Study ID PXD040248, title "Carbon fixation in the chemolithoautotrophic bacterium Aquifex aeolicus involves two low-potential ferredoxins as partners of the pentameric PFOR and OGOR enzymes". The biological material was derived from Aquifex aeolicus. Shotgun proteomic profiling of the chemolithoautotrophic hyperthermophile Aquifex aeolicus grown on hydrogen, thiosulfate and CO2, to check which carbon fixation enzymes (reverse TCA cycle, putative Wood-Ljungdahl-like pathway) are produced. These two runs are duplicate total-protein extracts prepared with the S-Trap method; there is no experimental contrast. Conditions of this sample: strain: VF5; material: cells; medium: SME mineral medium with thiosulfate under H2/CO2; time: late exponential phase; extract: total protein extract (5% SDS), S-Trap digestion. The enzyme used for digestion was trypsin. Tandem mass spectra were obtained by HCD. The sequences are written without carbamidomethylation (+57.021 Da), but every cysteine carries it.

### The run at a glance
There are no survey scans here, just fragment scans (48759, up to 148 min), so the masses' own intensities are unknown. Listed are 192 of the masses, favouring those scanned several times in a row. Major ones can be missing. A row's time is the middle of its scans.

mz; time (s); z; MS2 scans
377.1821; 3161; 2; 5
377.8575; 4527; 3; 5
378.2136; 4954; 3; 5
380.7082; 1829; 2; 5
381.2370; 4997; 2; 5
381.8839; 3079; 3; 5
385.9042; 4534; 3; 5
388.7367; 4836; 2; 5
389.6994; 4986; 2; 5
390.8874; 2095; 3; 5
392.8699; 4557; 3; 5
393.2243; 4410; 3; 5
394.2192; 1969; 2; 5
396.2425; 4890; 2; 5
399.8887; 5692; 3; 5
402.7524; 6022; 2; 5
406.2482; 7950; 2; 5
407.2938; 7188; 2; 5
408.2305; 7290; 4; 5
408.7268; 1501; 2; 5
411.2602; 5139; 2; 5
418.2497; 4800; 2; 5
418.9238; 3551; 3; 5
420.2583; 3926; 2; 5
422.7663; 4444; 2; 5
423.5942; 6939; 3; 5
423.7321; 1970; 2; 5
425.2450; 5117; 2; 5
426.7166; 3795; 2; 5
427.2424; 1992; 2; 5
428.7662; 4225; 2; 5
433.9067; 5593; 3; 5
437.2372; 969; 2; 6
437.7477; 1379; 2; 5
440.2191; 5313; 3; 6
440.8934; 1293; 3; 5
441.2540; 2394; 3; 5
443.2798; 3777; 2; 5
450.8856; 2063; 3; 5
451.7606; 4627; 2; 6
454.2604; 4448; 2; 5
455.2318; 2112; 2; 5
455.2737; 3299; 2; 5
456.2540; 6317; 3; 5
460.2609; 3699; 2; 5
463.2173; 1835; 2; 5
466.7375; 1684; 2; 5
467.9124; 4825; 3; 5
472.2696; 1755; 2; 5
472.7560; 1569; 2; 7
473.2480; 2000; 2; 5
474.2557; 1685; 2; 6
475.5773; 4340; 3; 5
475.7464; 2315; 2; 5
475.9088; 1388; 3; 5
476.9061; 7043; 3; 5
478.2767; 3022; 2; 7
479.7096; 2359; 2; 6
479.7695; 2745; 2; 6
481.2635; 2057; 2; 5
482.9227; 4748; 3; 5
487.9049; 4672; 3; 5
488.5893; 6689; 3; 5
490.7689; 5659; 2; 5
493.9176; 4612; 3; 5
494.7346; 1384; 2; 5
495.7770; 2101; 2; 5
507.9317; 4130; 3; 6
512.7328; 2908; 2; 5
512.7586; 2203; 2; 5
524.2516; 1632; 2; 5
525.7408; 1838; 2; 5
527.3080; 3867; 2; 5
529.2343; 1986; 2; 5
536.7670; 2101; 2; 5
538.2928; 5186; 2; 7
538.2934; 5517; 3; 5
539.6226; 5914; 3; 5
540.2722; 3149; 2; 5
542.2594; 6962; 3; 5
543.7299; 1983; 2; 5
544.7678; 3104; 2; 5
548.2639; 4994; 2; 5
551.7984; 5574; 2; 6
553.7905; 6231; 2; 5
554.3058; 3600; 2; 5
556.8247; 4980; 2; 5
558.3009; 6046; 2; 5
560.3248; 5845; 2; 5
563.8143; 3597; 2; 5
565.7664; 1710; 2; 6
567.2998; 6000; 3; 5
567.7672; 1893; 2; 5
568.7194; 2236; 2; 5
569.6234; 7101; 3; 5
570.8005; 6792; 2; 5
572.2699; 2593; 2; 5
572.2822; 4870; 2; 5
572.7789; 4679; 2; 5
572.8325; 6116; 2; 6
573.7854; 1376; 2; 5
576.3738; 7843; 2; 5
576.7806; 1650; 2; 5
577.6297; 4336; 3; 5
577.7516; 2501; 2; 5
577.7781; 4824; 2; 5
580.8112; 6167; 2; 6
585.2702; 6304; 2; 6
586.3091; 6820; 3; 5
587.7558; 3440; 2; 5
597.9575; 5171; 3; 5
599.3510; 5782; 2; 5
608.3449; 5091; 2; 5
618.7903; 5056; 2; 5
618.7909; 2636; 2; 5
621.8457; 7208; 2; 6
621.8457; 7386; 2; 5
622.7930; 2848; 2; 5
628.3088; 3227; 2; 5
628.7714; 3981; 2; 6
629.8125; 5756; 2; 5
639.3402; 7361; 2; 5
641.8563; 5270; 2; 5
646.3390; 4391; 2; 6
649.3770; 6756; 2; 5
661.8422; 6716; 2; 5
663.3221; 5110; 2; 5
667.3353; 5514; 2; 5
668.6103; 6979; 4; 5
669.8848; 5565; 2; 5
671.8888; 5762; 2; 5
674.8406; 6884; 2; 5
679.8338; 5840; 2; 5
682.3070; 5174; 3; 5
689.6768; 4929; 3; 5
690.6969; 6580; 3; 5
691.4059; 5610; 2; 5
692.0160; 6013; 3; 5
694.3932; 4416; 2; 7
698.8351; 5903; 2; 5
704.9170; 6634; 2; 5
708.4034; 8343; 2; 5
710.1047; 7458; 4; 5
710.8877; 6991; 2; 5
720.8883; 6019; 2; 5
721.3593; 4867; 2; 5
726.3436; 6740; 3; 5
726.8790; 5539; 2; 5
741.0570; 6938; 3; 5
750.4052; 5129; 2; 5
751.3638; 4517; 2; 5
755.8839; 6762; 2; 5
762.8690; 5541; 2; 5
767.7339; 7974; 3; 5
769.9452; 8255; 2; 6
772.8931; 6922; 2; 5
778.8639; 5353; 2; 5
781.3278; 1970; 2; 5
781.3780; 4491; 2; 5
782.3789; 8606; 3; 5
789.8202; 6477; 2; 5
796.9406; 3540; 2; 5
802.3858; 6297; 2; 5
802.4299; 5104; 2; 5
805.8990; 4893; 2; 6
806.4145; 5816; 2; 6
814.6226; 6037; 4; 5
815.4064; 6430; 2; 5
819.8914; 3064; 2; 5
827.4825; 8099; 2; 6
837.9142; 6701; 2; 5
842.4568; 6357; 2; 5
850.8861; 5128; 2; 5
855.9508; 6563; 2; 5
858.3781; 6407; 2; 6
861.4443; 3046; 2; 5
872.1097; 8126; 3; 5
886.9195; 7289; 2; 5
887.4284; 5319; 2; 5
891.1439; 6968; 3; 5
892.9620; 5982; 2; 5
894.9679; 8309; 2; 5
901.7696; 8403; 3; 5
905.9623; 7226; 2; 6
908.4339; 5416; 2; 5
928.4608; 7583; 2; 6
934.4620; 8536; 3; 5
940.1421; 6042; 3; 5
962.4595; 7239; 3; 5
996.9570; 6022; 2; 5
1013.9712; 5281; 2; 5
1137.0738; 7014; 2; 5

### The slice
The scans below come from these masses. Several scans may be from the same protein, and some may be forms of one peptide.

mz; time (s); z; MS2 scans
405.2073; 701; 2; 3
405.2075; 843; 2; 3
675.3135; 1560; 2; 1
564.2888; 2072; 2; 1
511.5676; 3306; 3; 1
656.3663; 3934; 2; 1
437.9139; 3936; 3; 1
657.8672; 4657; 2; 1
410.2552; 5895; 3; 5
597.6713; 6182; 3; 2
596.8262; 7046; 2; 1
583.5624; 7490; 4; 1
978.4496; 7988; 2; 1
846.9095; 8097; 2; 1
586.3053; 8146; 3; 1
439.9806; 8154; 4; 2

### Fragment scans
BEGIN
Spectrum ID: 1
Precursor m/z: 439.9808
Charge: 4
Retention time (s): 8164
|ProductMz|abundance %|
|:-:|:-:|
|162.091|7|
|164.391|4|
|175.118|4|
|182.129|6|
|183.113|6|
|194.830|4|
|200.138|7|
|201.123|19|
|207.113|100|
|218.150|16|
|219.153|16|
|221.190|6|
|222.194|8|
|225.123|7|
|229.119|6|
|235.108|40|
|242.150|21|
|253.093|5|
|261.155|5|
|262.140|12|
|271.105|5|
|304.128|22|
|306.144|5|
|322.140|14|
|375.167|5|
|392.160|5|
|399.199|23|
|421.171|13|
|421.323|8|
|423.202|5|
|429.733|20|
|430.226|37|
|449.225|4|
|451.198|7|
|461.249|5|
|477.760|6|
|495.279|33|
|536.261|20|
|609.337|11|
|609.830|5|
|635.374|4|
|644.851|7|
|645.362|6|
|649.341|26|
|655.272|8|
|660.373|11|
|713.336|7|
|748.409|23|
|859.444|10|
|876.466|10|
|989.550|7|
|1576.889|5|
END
Marked peaks:
262.140	y(2)
399.199	y(3)
536.261	y(4)
649.341	y(5)
748.409	y(6)
876.466	y(7)
989.550	y(8)
495.279	y(8)²⁺
609.337	y(10)²⁺
644.851	y(11)²⁺
235.108	b(2)
322.140	b(3)
655.272	b(6)
859.444	y(7)-NH3
429.733	y(7)-H2O²⁺
430.226	y(7)-NH3²⁺
304.128	b(3)-H2O
451.198	b(4)-H2O
207.113	a(2)
201.123	int. DI-CO
229.119	int. DI
242.150	int. LQ
253.093	int. HD
306.144	int. SFA
421.171	int. SFAD
Best hit: SFSFADILQVLHHDK
Probability: 99%

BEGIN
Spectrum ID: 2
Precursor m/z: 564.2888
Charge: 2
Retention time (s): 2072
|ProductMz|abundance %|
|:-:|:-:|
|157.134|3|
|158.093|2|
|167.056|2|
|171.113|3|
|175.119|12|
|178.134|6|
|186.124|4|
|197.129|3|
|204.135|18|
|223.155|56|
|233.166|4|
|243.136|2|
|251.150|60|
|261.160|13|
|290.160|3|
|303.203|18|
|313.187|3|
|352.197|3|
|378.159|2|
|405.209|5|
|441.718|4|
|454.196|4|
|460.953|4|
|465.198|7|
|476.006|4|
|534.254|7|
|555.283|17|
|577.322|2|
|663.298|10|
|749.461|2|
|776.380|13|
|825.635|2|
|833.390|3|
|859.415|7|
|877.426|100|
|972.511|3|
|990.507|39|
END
Marked peaks:
175.119	y(1)
405.209	y(3)
534.254	y(4)
663.298	y(5)
776.380	y(6)
877.426	y(7)
990.507	y(8)
251.150	b(2)
352.197	b(3)
158.093	y(1)-NH3
859.415	y(7)-H2O
972.511	y(8)-H2O
223.155	a(2)
555.283	precursor-H2O²⁺
243.136	int. LE
Best hit: HLTLEETER
Probability: 99%

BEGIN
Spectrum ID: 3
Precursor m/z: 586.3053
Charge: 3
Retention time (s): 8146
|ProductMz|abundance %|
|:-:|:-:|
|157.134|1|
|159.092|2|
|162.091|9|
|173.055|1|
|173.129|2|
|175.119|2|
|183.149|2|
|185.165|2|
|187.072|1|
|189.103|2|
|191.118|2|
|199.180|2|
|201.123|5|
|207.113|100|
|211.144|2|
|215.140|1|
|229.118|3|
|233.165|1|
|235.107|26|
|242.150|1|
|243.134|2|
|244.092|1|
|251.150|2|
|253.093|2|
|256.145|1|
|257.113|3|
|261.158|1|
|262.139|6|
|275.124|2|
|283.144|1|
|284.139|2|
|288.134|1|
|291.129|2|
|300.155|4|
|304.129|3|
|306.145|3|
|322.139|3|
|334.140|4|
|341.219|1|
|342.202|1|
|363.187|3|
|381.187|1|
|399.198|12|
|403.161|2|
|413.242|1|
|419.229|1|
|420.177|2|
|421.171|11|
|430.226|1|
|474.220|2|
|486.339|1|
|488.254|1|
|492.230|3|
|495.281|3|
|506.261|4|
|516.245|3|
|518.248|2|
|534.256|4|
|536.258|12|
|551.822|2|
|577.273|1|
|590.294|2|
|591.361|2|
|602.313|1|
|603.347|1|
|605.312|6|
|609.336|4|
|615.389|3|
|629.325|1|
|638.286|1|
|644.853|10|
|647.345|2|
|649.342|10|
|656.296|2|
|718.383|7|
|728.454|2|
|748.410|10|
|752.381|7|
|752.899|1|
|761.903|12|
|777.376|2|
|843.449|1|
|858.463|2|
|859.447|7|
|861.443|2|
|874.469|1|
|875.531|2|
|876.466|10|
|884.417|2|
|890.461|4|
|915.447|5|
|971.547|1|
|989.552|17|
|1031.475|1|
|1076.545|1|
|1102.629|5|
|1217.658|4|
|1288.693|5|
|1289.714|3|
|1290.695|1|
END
The same neutral mass as scan 1, at another charge and at about the same time. Recurring here: that scan's y(4), y(5), y(6), y(7), y(8), y(8)²⁺, y(10)²⁺ and y(11)²⁺.
Marked peaks:
262.139	y(2)
399.198	y(3)
536.258	y(4)
649.342	y(5)
748.410	y(6)
876.466	y(7)
989.552	y(8)
495.281	y(8)²⁺
1102.629	y(9)
551.822	y(9)²⁺
1217.658	y(10)
609.336	y(10)²⁺
1288.693	y(11)
644.853	y(11)²⁺
718.383	y(12)²⁺
761.903	y(13)²⁺
235.107	b(2)
322.139	b(3)
381.187	y(3)-H2O
518.248	y(4)-H2O
858.463	y(7)-H2O
859.447	y(7)-NH3
430.226	y(7)-NH3²⁺
971.547	y(8)-H2O
752.899	y(13)-H2O²⁺
304.129	b(3)-H2O
207.113	a(2)
187.072	int. AD
201.123	int. DI-CO
229.118	int. DI
242.150	int. LQ
251.150	int. LH
253.093	int. HD
275.124	int. HH
288.134	int. SFA-H2O
300.155	int. ADI
306.145	int. SFA
334.140	int. FAD
341.219	int. LQV
342.202	int. DIL
413.242	int. ADIL
421.171	int. SFAD
Best hit: SFSFADILQVLHHDK
Probability: 99%
Likely interfering peptide: HTTTNTLDFLEVLVR, 3+, precursor 586.99. Ions: y(1) 175.119, y(4) 486.339, b(6) 656.296, y(7) 875.531, b(9) 1031.475

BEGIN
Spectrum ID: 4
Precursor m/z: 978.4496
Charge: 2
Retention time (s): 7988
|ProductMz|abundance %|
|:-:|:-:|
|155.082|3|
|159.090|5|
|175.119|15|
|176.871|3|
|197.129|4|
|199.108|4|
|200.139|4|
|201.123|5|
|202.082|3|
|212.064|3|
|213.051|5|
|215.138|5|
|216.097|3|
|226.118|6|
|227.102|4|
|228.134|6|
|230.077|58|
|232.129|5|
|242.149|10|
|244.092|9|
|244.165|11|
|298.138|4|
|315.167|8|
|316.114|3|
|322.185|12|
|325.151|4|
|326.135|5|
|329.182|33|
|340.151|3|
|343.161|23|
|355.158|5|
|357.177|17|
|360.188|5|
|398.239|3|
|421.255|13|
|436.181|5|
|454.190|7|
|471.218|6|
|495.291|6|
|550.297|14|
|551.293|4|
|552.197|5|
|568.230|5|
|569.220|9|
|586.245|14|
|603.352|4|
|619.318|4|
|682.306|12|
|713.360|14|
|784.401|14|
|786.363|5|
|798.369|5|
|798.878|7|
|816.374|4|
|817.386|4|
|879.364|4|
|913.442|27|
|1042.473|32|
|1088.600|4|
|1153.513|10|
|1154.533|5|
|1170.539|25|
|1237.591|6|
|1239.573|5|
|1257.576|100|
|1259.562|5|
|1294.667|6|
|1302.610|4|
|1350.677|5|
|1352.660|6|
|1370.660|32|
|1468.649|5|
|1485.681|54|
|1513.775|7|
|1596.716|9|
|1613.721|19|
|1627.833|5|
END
Marked peaks:
175.119	y(1)
322.185	y(2)
421.255	y(3)
550.297	y(4)
713.360	y(5)
784.401	y(6)
913.442	y(7)
1042.473	y(8)
1170.539	y(9)
1257.576	y(10)
1370.660	y(11)
1485.681	y(12)
230.077	b(2)
343.161	b(3)
471.218	b(4)
586.245	b(5)
786.363	b(7)
1153.513	y(9)-NH3
1239.573	y(10)-H2O
1352.660	y(11)-H2O
1468.649	y(12)-NH3
1596.716	y(13)-NH3
798.369	y(13)-H2O²⁺
212.064	b(2)-H2O
213.051	b(2)-NH3
325.151	b(3)-H2O
326.135	b(3)-NH3
454.190	b(4)-NH3
568.230	b(5)-H2O
569.220	b(5)-NH3
682.306	b(6)-NH3
202.082	a(2)
315.167	a(3)
200.139	int. NL-CO
201.123	int. LS
216.097	int. SQ
228.134	int. NL
242.149	int. LQ
244.092	int. QD
329.182	int. LSQ
357.177	int. LQD
798.878	y(13)-H2O²⁺ isotope
Best hit: DNLQDLSQEEAYEVFR
Probability: 99%

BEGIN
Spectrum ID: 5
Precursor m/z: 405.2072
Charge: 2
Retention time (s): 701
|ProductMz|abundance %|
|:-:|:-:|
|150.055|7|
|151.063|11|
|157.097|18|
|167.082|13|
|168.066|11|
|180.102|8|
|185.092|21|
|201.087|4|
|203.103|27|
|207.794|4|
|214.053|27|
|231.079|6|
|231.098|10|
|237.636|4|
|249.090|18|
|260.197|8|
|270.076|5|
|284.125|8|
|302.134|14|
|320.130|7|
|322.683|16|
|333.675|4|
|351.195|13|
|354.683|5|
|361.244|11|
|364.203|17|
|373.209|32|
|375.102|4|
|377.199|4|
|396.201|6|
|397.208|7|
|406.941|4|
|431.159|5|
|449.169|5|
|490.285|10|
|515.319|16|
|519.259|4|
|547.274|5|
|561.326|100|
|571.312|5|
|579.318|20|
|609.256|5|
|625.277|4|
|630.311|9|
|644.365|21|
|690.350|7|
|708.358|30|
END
Marked peaks:
260.197	y(2)
361.244	y(3)
490.285	y(4)
561.326	y(5)
708.358	y(6)
354.683	y(6)²⁺
249.090	b(2)
320.130	b(3)
449.169	b(4)
644.365	y(6)-CH4SO
690.350	y(6)-H2O
322.683	y(6)-CH4SO²⁺
185.092	b(2)-CH4SO
231.079	b(2)-H2O
431.159	b(4)-H2O
373.209	precursor-CH4SO²⁺
396.201	precursor-H2O²⁺
284.125	int. AET-H2O
302.134	int. AET
Best hit: TM[+15.9949]AETIK
Probability: 99%

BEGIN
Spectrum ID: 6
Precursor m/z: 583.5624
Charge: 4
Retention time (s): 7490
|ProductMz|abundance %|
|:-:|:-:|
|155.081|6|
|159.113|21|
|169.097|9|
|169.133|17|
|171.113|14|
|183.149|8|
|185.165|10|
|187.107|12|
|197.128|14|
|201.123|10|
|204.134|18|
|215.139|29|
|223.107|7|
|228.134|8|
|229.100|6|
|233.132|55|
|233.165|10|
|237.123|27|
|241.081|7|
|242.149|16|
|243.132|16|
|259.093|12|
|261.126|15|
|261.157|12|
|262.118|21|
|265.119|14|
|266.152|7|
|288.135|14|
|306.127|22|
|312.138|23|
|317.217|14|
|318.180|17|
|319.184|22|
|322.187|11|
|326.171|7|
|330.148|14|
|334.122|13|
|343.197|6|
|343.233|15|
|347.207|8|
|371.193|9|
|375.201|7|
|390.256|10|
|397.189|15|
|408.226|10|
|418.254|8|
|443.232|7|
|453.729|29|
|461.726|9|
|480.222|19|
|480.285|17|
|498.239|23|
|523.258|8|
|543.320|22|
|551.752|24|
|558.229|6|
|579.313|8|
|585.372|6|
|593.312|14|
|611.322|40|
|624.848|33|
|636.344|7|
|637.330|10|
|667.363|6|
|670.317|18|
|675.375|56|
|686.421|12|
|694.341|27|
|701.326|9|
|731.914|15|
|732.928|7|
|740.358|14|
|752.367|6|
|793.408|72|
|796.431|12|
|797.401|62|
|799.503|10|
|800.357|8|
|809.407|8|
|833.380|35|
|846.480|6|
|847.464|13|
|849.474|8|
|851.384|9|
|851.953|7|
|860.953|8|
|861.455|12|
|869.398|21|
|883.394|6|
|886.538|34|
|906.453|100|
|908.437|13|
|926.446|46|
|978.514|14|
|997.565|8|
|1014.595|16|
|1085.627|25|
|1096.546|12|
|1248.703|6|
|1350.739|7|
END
Marked peaks: -
Best hit: no confident match
Part of the spectrum fits: AGLEWMYIGK, 2+, precursor 584.30. Ions: y(2) 204.134, b(3) 242.149, y(3) 317.217, b(4) 371.193, y(4) 480.285, y(5) 611.322, y(6) 797.401, y(7) 926.446, y(9) 1096.546

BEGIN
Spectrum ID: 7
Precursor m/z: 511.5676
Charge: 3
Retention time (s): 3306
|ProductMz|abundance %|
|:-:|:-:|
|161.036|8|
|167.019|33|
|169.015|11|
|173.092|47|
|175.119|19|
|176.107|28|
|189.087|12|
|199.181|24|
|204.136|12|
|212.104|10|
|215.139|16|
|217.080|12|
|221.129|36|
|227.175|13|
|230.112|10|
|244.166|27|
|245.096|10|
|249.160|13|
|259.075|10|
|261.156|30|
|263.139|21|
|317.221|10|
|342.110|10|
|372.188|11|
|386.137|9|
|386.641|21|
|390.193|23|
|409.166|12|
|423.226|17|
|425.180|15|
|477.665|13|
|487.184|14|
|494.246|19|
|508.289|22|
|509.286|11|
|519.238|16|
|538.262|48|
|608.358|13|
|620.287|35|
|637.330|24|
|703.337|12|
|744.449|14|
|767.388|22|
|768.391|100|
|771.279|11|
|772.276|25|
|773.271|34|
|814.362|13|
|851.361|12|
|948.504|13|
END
Marked peaks: -
Best hit: no peptide assigned

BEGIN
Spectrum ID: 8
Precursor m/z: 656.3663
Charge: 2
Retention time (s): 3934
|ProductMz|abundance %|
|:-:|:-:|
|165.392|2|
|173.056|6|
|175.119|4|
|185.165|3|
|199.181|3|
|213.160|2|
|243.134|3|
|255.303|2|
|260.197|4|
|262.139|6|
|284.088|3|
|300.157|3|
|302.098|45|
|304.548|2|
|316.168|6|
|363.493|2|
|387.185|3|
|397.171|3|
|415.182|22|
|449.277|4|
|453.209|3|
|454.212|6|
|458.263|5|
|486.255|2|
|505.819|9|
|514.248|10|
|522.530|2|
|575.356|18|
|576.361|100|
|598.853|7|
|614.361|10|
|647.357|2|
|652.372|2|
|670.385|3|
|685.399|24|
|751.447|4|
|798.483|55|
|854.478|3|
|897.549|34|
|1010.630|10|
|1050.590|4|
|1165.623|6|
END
Marked peaks:
262.139	y(2)
458.263	y(4)
614.361	y(5)
685.399	y(6)
798.483	y(7)
897.549	y(8)
449.277	y(8)²⁺
1010.630	y(9)
505.819	y(9)²⁺
598.853	y(11)²⁺
173.056	b(2)
302.098	b(3)
415.182	b(4)
514.248	b(5)
854.478	b(8)
1050.590	b(10)
1165.623	b(11)
284.088	b(3)-H2O
397.171	b(4)-H2O
387.185	a(4)
486.255	a(5)
647.357	precursor-H2O²⁺
185.165	int. LV-CO
213.160	int. LV
243.134	int. EL
300.157	int. GEL
Best hit: DGELVLARPVDK
Probability: 99%

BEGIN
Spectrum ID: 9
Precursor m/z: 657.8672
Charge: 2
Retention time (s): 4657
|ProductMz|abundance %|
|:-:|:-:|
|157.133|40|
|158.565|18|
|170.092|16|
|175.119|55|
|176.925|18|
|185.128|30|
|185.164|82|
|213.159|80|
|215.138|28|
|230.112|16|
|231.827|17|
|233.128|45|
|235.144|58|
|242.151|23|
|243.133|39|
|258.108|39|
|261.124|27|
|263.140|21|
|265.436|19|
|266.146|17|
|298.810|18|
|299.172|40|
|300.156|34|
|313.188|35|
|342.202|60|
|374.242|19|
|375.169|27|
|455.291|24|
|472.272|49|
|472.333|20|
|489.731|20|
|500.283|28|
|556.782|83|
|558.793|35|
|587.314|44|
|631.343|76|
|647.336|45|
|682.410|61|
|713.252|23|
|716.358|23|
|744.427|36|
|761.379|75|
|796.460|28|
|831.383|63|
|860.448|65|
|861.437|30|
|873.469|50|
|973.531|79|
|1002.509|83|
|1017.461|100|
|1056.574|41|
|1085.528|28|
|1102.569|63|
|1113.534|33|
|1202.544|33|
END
Marked peaks:
647.336	y(6)
761.379	y(7)
860.448	y(8)
973.531	y(9)
1102.569	y(10)
213.159	b(2)
342.202	b(3)
455.291	b(4)
185.164	a(2)
Best hit: VLELVNGENTVK
Probability: 90%
Likely interfering peptide: AIQEELGEAGGIK, 2+, precursor 657.85. Ions: b(2) 185.128, b(3) 313.188, y(4) 374.242, y(7) 631.343, y(8) 744.427, y(9) 873.469, y(10) 1002.509

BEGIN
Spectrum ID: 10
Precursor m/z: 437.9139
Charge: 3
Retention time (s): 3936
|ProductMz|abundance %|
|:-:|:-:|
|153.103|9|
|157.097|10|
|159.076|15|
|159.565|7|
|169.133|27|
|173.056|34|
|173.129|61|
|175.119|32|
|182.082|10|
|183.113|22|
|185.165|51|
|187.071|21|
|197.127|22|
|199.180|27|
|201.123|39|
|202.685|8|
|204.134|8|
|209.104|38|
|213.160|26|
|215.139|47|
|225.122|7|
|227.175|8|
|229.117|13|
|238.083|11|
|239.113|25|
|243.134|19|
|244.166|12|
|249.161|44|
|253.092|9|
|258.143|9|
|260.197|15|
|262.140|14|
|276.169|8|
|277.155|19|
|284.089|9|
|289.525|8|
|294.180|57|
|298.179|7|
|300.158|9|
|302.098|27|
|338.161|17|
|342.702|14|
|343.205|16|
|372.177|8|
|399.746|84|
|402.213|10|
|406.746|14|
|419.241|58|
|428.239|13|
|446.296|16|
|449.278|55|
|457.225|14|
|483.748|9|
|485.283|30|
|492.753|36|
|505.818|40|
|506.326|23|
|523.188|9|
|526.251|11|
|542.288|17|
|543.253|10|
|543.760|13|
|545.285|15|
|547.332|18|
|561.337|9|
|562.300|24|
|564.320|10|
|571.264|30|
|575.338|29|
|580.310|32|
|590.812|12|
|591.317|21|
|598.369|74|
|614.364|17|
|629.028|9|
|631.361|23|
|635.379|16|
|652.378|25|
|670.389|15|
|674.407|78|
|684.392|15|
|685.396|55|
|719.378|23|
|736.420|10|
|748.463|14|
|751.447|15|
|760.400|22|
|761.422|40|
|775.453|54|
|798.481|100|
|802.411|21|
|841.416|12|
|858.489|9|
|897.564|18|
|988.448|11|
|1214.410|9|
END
Same neutral mass as scan 8, in a different charge state and at about the same time. Shared peaks include scan 8's b(3), y(2), y(5), y(6), y(7), y(8), y(8)²⁺ and y(9)²⁺.
Marked peaks:
262.140	y(2)
614.364	y(5)
685.396	y(6)
343.205	y(6)²⁺
798.481	y(7)
399.746	y(7)²⁺
897.564	y(8)
449.278	y(8)²⁺
505.818	y(9)²⁺
173.056	b(2)
302.098	b(3)
561.337	y(10)-H2O²⁺
284.089	b(3)-H2O
Best hit: DGELVLARPVDK
Probability: 99%
Likely interfering peptide: VTVESVLK, 2+, precursor 437.77. Ions: b(2) 201.123, y(2) 260.197, y(4) 446.296, y(5) 575.338, y(6) 674.407, y(7) 775.453

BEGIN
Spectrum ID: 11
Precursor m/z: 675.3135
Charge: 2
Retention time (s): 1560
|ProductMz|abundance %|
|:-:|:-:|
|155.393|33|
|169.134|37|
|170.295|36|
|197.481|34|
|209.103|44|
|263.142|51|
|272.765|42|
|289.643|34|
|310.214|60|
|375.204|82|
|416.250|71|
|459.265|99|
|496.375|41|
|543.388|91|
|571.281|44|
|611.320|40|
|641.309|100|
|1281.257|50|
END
Marked peaks: -
Best hit: no confident match

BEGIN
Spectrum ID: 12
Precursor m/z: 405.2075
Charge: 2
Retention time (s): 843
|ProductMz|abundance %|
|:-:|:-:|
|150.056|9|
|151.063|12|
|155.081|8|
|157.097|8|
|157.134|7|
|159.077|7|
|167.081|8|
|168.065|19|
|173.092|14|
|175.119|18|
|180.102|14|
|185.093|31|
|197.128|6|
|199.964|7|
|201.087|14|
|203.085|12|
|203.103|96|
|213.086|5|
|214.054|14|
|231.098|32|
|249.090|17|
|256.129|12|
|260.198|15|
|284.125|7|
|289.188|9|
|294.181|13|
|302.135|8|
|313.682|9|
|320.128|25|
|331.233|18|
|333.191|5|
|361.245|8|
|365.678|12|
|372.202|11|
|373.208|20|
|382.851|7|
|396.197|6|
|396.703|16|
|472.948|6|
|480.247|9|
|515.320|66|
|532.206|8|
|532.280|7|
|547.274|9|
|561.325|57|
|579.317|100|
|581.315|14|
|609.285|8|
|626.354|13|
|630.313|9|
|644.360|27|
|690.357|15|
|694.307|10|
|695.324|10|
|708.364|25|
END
Marked peaks:
260.198	y(2)
331.233	y(3)
579.317	y(5)
708.364	y(6)
231.098	b(2)
515.320	y(5)-CH4SO
644.360	y(6)-CH4SO
690.357	y(6)-H2O
213.086	b(2)-H2O
532.206	b(5)-H2O
203.103	a(2)
373.208	precursor-CH4SO²⁺
320.128	int. TM[+15.9949]A
Best hit: TETM[+15.9949]AIK
Probability: 45%
Also possible: TM[+15.9949]AETIK 15%

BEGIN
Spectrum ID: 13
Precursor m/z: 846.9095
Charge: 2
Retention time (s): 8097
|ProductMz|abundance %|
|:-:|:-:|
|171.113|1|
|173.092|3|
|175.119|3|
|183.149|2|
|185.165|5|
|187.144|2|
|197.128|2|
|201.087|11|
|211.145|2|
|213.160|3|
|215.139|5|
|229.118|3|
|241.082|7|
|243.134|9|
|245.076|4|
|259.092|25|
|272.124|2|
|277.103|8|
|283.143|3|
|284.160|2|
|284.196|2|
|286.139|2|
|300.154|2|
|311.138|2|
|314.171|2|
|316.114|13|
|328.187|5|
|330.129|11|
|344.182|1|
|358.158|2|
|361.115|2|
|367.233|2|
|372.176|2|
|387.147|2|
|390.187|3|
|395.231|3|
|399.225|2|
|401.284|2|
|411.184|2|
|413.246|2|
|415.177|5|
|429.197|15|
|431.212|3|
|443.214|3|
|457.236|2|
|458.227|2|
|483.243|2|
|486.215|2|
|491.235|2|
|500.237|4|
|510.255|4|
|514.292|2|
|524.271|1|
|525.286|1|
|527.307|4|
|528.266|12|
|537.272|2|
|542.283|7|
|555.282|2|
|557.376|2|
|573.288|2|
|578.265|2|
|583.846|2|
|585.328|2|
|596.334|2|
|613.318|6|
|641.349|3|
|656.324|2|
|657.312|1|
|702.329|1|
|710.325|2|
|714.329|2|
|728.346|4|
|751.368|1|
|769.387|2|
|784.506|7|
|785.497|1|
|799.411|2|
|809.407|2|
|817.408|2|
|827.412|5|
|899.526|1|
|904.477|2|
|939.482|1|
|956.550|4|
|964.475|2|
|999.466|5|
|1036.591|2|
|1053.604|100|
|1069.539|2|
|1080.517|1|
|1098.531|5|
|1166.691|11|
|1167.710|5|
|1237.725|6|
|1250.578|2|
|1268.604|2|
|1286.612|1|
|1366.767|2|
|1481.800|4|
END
Marked peaks: -
Best hit: unknown
Part of the spectrum fits: VLDEALPGDNIGVLLR, 2+, precursor 847.48. Ions: y(1) 175.119, b(2) 213.160, b(3) 328.187, y(3) 401.284, b(5) 528.266, y(5) 557.376, b(6) 641.349, y(7) 784.506, y(8) 899.526, y(9) 956.550, y(10) 1053.604, y(11) 1166.691, y(12) 1237.725, y(13) 1366.767, y(14) 1481.800

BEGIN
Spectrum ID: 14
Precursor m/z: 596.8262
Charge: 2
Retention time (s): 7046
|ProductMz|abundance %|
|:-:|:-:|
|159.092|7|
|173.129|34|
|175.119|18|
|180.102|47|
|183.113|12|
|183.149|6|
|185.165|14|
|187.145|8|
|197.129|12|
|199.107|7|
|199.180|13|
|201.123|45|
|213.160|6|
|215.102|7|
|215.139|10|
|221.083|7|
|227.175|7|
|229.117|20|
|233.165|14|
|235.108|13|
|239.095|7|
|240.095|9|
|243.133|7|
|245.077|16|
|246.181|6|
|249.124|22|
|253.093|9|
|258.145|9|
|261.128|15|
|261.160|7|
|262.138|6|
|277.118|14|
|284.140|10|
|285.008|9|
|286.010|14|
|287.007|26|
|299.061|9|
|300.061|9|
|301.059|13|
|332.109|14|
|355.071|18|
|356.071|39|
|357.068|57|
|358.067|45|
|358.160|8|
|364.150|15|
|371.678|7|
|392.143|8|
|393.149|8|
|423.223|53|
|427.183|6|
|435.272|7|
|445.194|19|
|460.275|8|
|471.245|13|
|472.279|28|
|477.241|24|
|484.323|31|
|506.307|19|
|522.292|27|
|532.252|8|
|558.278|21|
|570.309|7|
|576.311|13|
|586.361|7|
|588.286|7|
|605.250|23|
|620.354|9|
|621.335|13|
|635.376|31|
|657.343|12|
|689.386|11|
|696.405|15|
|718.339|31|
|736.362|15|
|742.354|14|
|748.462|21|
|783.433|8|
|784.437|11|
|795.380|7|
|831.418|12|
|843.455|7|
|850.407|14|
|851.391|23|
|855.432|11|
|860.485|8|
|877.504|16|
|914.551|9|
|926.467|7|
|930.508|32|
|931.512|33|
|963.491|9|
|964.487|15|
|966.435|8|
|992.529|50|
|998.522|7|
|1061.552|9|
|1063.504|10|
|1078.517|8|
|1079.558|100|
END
Marked peaks:
423.223	y(3)
522.292	y(4)
635.376	y(5)
748.462	y(6)
877.504	y(7)
992.529	y(8)
1079.558	y(9)
201.123	b(2)
445.194	b(4)
558.278	b(5)
258.145	y(2)-H2O
860.485	y(7)-NH3
1061.552	y(9)-H2O
183.113	b(2)-H2O
427.183	b(4)-H2O
173.129	a(2)
332.109	int. SDE
358.160	int. DEL
471.245	int. DELL
Best hit: ISDELLVFEK
Probability: 99%
Likely interfering peptide: LDIDDNALFR, 2+, precursor 596.30. Ions: y(1) 175.119, b(2) 229.117, y(3) 435.272, y(4) 506.307, y(5) 620.354, y(7) 850.407, y(8) 963.491, y(9) 1078.517

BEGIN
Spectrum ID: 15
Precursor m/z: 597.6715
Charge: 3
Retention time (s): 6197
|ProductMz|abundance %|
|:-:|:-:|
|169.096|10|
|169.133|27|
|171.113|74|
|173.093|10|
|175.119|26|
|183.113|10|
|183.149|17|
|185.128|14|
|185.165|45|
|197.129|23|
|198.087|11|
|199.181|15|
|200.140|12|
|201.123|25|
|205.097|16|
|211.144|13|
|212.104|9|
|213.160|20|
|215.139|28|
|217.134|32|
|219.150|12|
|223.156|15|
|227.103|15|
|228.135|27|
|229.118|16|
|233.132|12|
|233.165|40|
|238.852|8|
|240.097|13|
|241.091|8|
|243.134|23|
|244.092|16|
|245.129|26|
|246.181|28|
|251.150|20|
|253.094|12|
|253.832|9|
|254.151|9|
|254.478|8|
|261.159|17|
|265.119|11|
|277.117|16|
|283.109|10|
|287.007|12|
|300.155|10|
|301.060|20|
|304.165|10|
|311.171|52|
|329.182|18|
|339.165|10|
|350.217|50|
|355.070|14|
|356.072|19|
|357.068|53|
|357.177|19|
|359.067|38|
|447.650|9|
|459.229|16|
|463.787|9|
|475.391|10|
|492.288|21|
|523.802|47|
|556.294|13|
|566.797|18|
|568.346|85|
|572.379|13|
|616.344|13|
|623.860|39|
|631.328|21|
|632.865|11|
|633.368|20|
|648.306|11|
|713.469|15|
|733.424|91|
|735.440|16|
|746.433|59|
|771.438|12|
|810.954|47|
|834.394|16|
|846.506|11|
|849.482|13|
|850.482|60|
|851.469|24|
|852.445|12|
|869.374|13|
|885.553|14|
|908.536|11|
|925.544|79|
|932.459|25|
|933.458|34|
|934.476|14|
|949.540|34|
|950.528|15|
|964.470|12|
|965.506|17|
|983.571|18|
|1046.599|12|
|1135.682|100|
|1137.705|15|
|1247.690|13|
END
Marked peaks:
246.181	y(2)
713.469	y(6)
925.544	y(8)
1135.682	y(10)
568.346	y(10)²⁺
632.865	y(11)²⁺
746.433	y(14)²⁺
810.954	y(15)²⁺
171.113	b(2)
300.155	b(3)
357.177	b(4)
1247.690	y(11)-NH3
623.860	y(11)-H2O²⁺
339.165	b(4)-H2O
329.182	a(4)
228.135	int. GGI
244.092	int. EGG
Best hit: GLEGGIEPLPDRPTLVK
Probability: 99%

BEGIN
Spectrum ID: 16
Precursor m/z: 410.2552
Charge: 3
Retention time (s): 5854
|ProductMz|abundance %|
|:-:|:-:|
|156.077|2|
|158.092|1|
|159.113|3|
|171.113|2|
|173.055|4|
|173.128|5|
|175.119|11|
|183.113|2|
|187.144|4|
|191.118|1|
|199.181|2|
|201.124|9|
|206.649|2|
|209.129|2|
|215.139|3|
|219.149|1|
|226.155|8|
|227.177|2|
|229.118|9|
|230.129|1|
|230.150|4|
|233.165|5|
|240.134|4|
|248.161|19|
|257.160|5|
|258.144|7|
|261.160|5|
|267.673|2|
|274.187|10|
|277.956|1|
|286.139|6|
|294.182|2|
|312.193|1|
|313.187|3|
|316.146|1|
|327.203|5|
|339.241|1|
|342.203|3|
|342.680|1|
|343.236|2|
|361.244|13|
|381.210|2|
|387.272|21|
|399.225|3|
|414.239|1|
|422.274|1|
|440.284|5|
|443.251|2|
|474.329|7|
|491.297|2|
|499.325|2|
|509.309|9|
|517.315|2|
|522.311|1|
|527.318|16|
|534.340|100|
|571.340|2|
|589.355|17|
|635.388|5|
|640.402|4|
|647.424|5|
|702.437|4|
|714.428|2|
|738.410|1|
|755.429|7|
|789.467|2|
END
Marked peaks:
248.161	y(2)
361.244	y(3)
474.329	y(4)
589.355	y(5)
702.437	y(6)
789.467	y(7)
226.155	b(2)
327.203	b(3)
440.284	b(4)
527.318	b(5)
640.402	b(6)
755.429	b(7)
230.150	y(2)-H2O
343.236	y(3)-H2O
571.340	y(5)-H2O
209.129	b(2)-NH3
422.274	b(4)-H2O
509.309	b(5)-H2O
312.193	b(6)-NH3²⁺
499.325	a(5)
342.203	int. LDL
399.225	int. PTIS
443.251	int. DLLT
Best hit: KPTISLDLLTK
Probability: 99%
Likely interfering peptide: DGIFLVR, 2+, precursor 410.24. Ions: b(2) 173.055, y(1) 175.119, y(2) 274.187, b(3) 286.139, y(3) 387.272, y(4) 534.340, y(5) 647.424

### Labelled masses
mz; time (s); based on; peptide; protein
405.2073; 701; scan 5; TM[+15.9949]AETIK; aq_1845
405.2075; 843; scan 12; TETM[+15.9949]AIK (only a guess); fabF, if the peptide is right
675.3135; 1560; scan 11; unknown; -
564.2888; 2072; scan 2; HLTLEETER; aq_1845
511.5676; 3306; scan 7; unknown; -
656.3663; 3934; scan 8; DGELVLARPVDK; aq_1845
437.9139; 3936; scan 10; DGELVLARPVDK; aq_1845
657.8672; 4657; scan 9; VLELVNGENTVK; aq_1845
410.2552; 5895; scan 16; KPTISLDLLTK; aq_1845
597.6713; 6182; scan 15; GLEGGIEPLPDRPTLVK; aq_209
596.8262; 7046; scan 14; ISDELLVFEK; aq_1845
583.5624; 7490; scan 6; unknown; -
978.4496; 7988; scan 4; DNLQDLSQEEAYEVFR; aq_209
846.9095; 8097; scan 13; unknown; -
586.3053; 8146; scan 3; SFSFADILQVLHHDK; aq_1845
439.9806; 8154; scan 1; SFSFADILQVLHHDK; aq_1845

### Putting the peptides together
- Scans 1, 2, 3, 5, 8, 9, 10, 14 and 16: 7 peptides of Uncharacterized protein aq_1845 (aq_1845, O67699). These scans cover residues 9-23, 43-54, 77-83, 126-134, 136-145, 165-176 and 212-222 of its 230 residues.
- Scans 4 and 15: 2 peptides of Uncharacterized protein aq_209 (aq_209, O66585). These scans cover residues 16-31 and 213-229 of its 309 residues.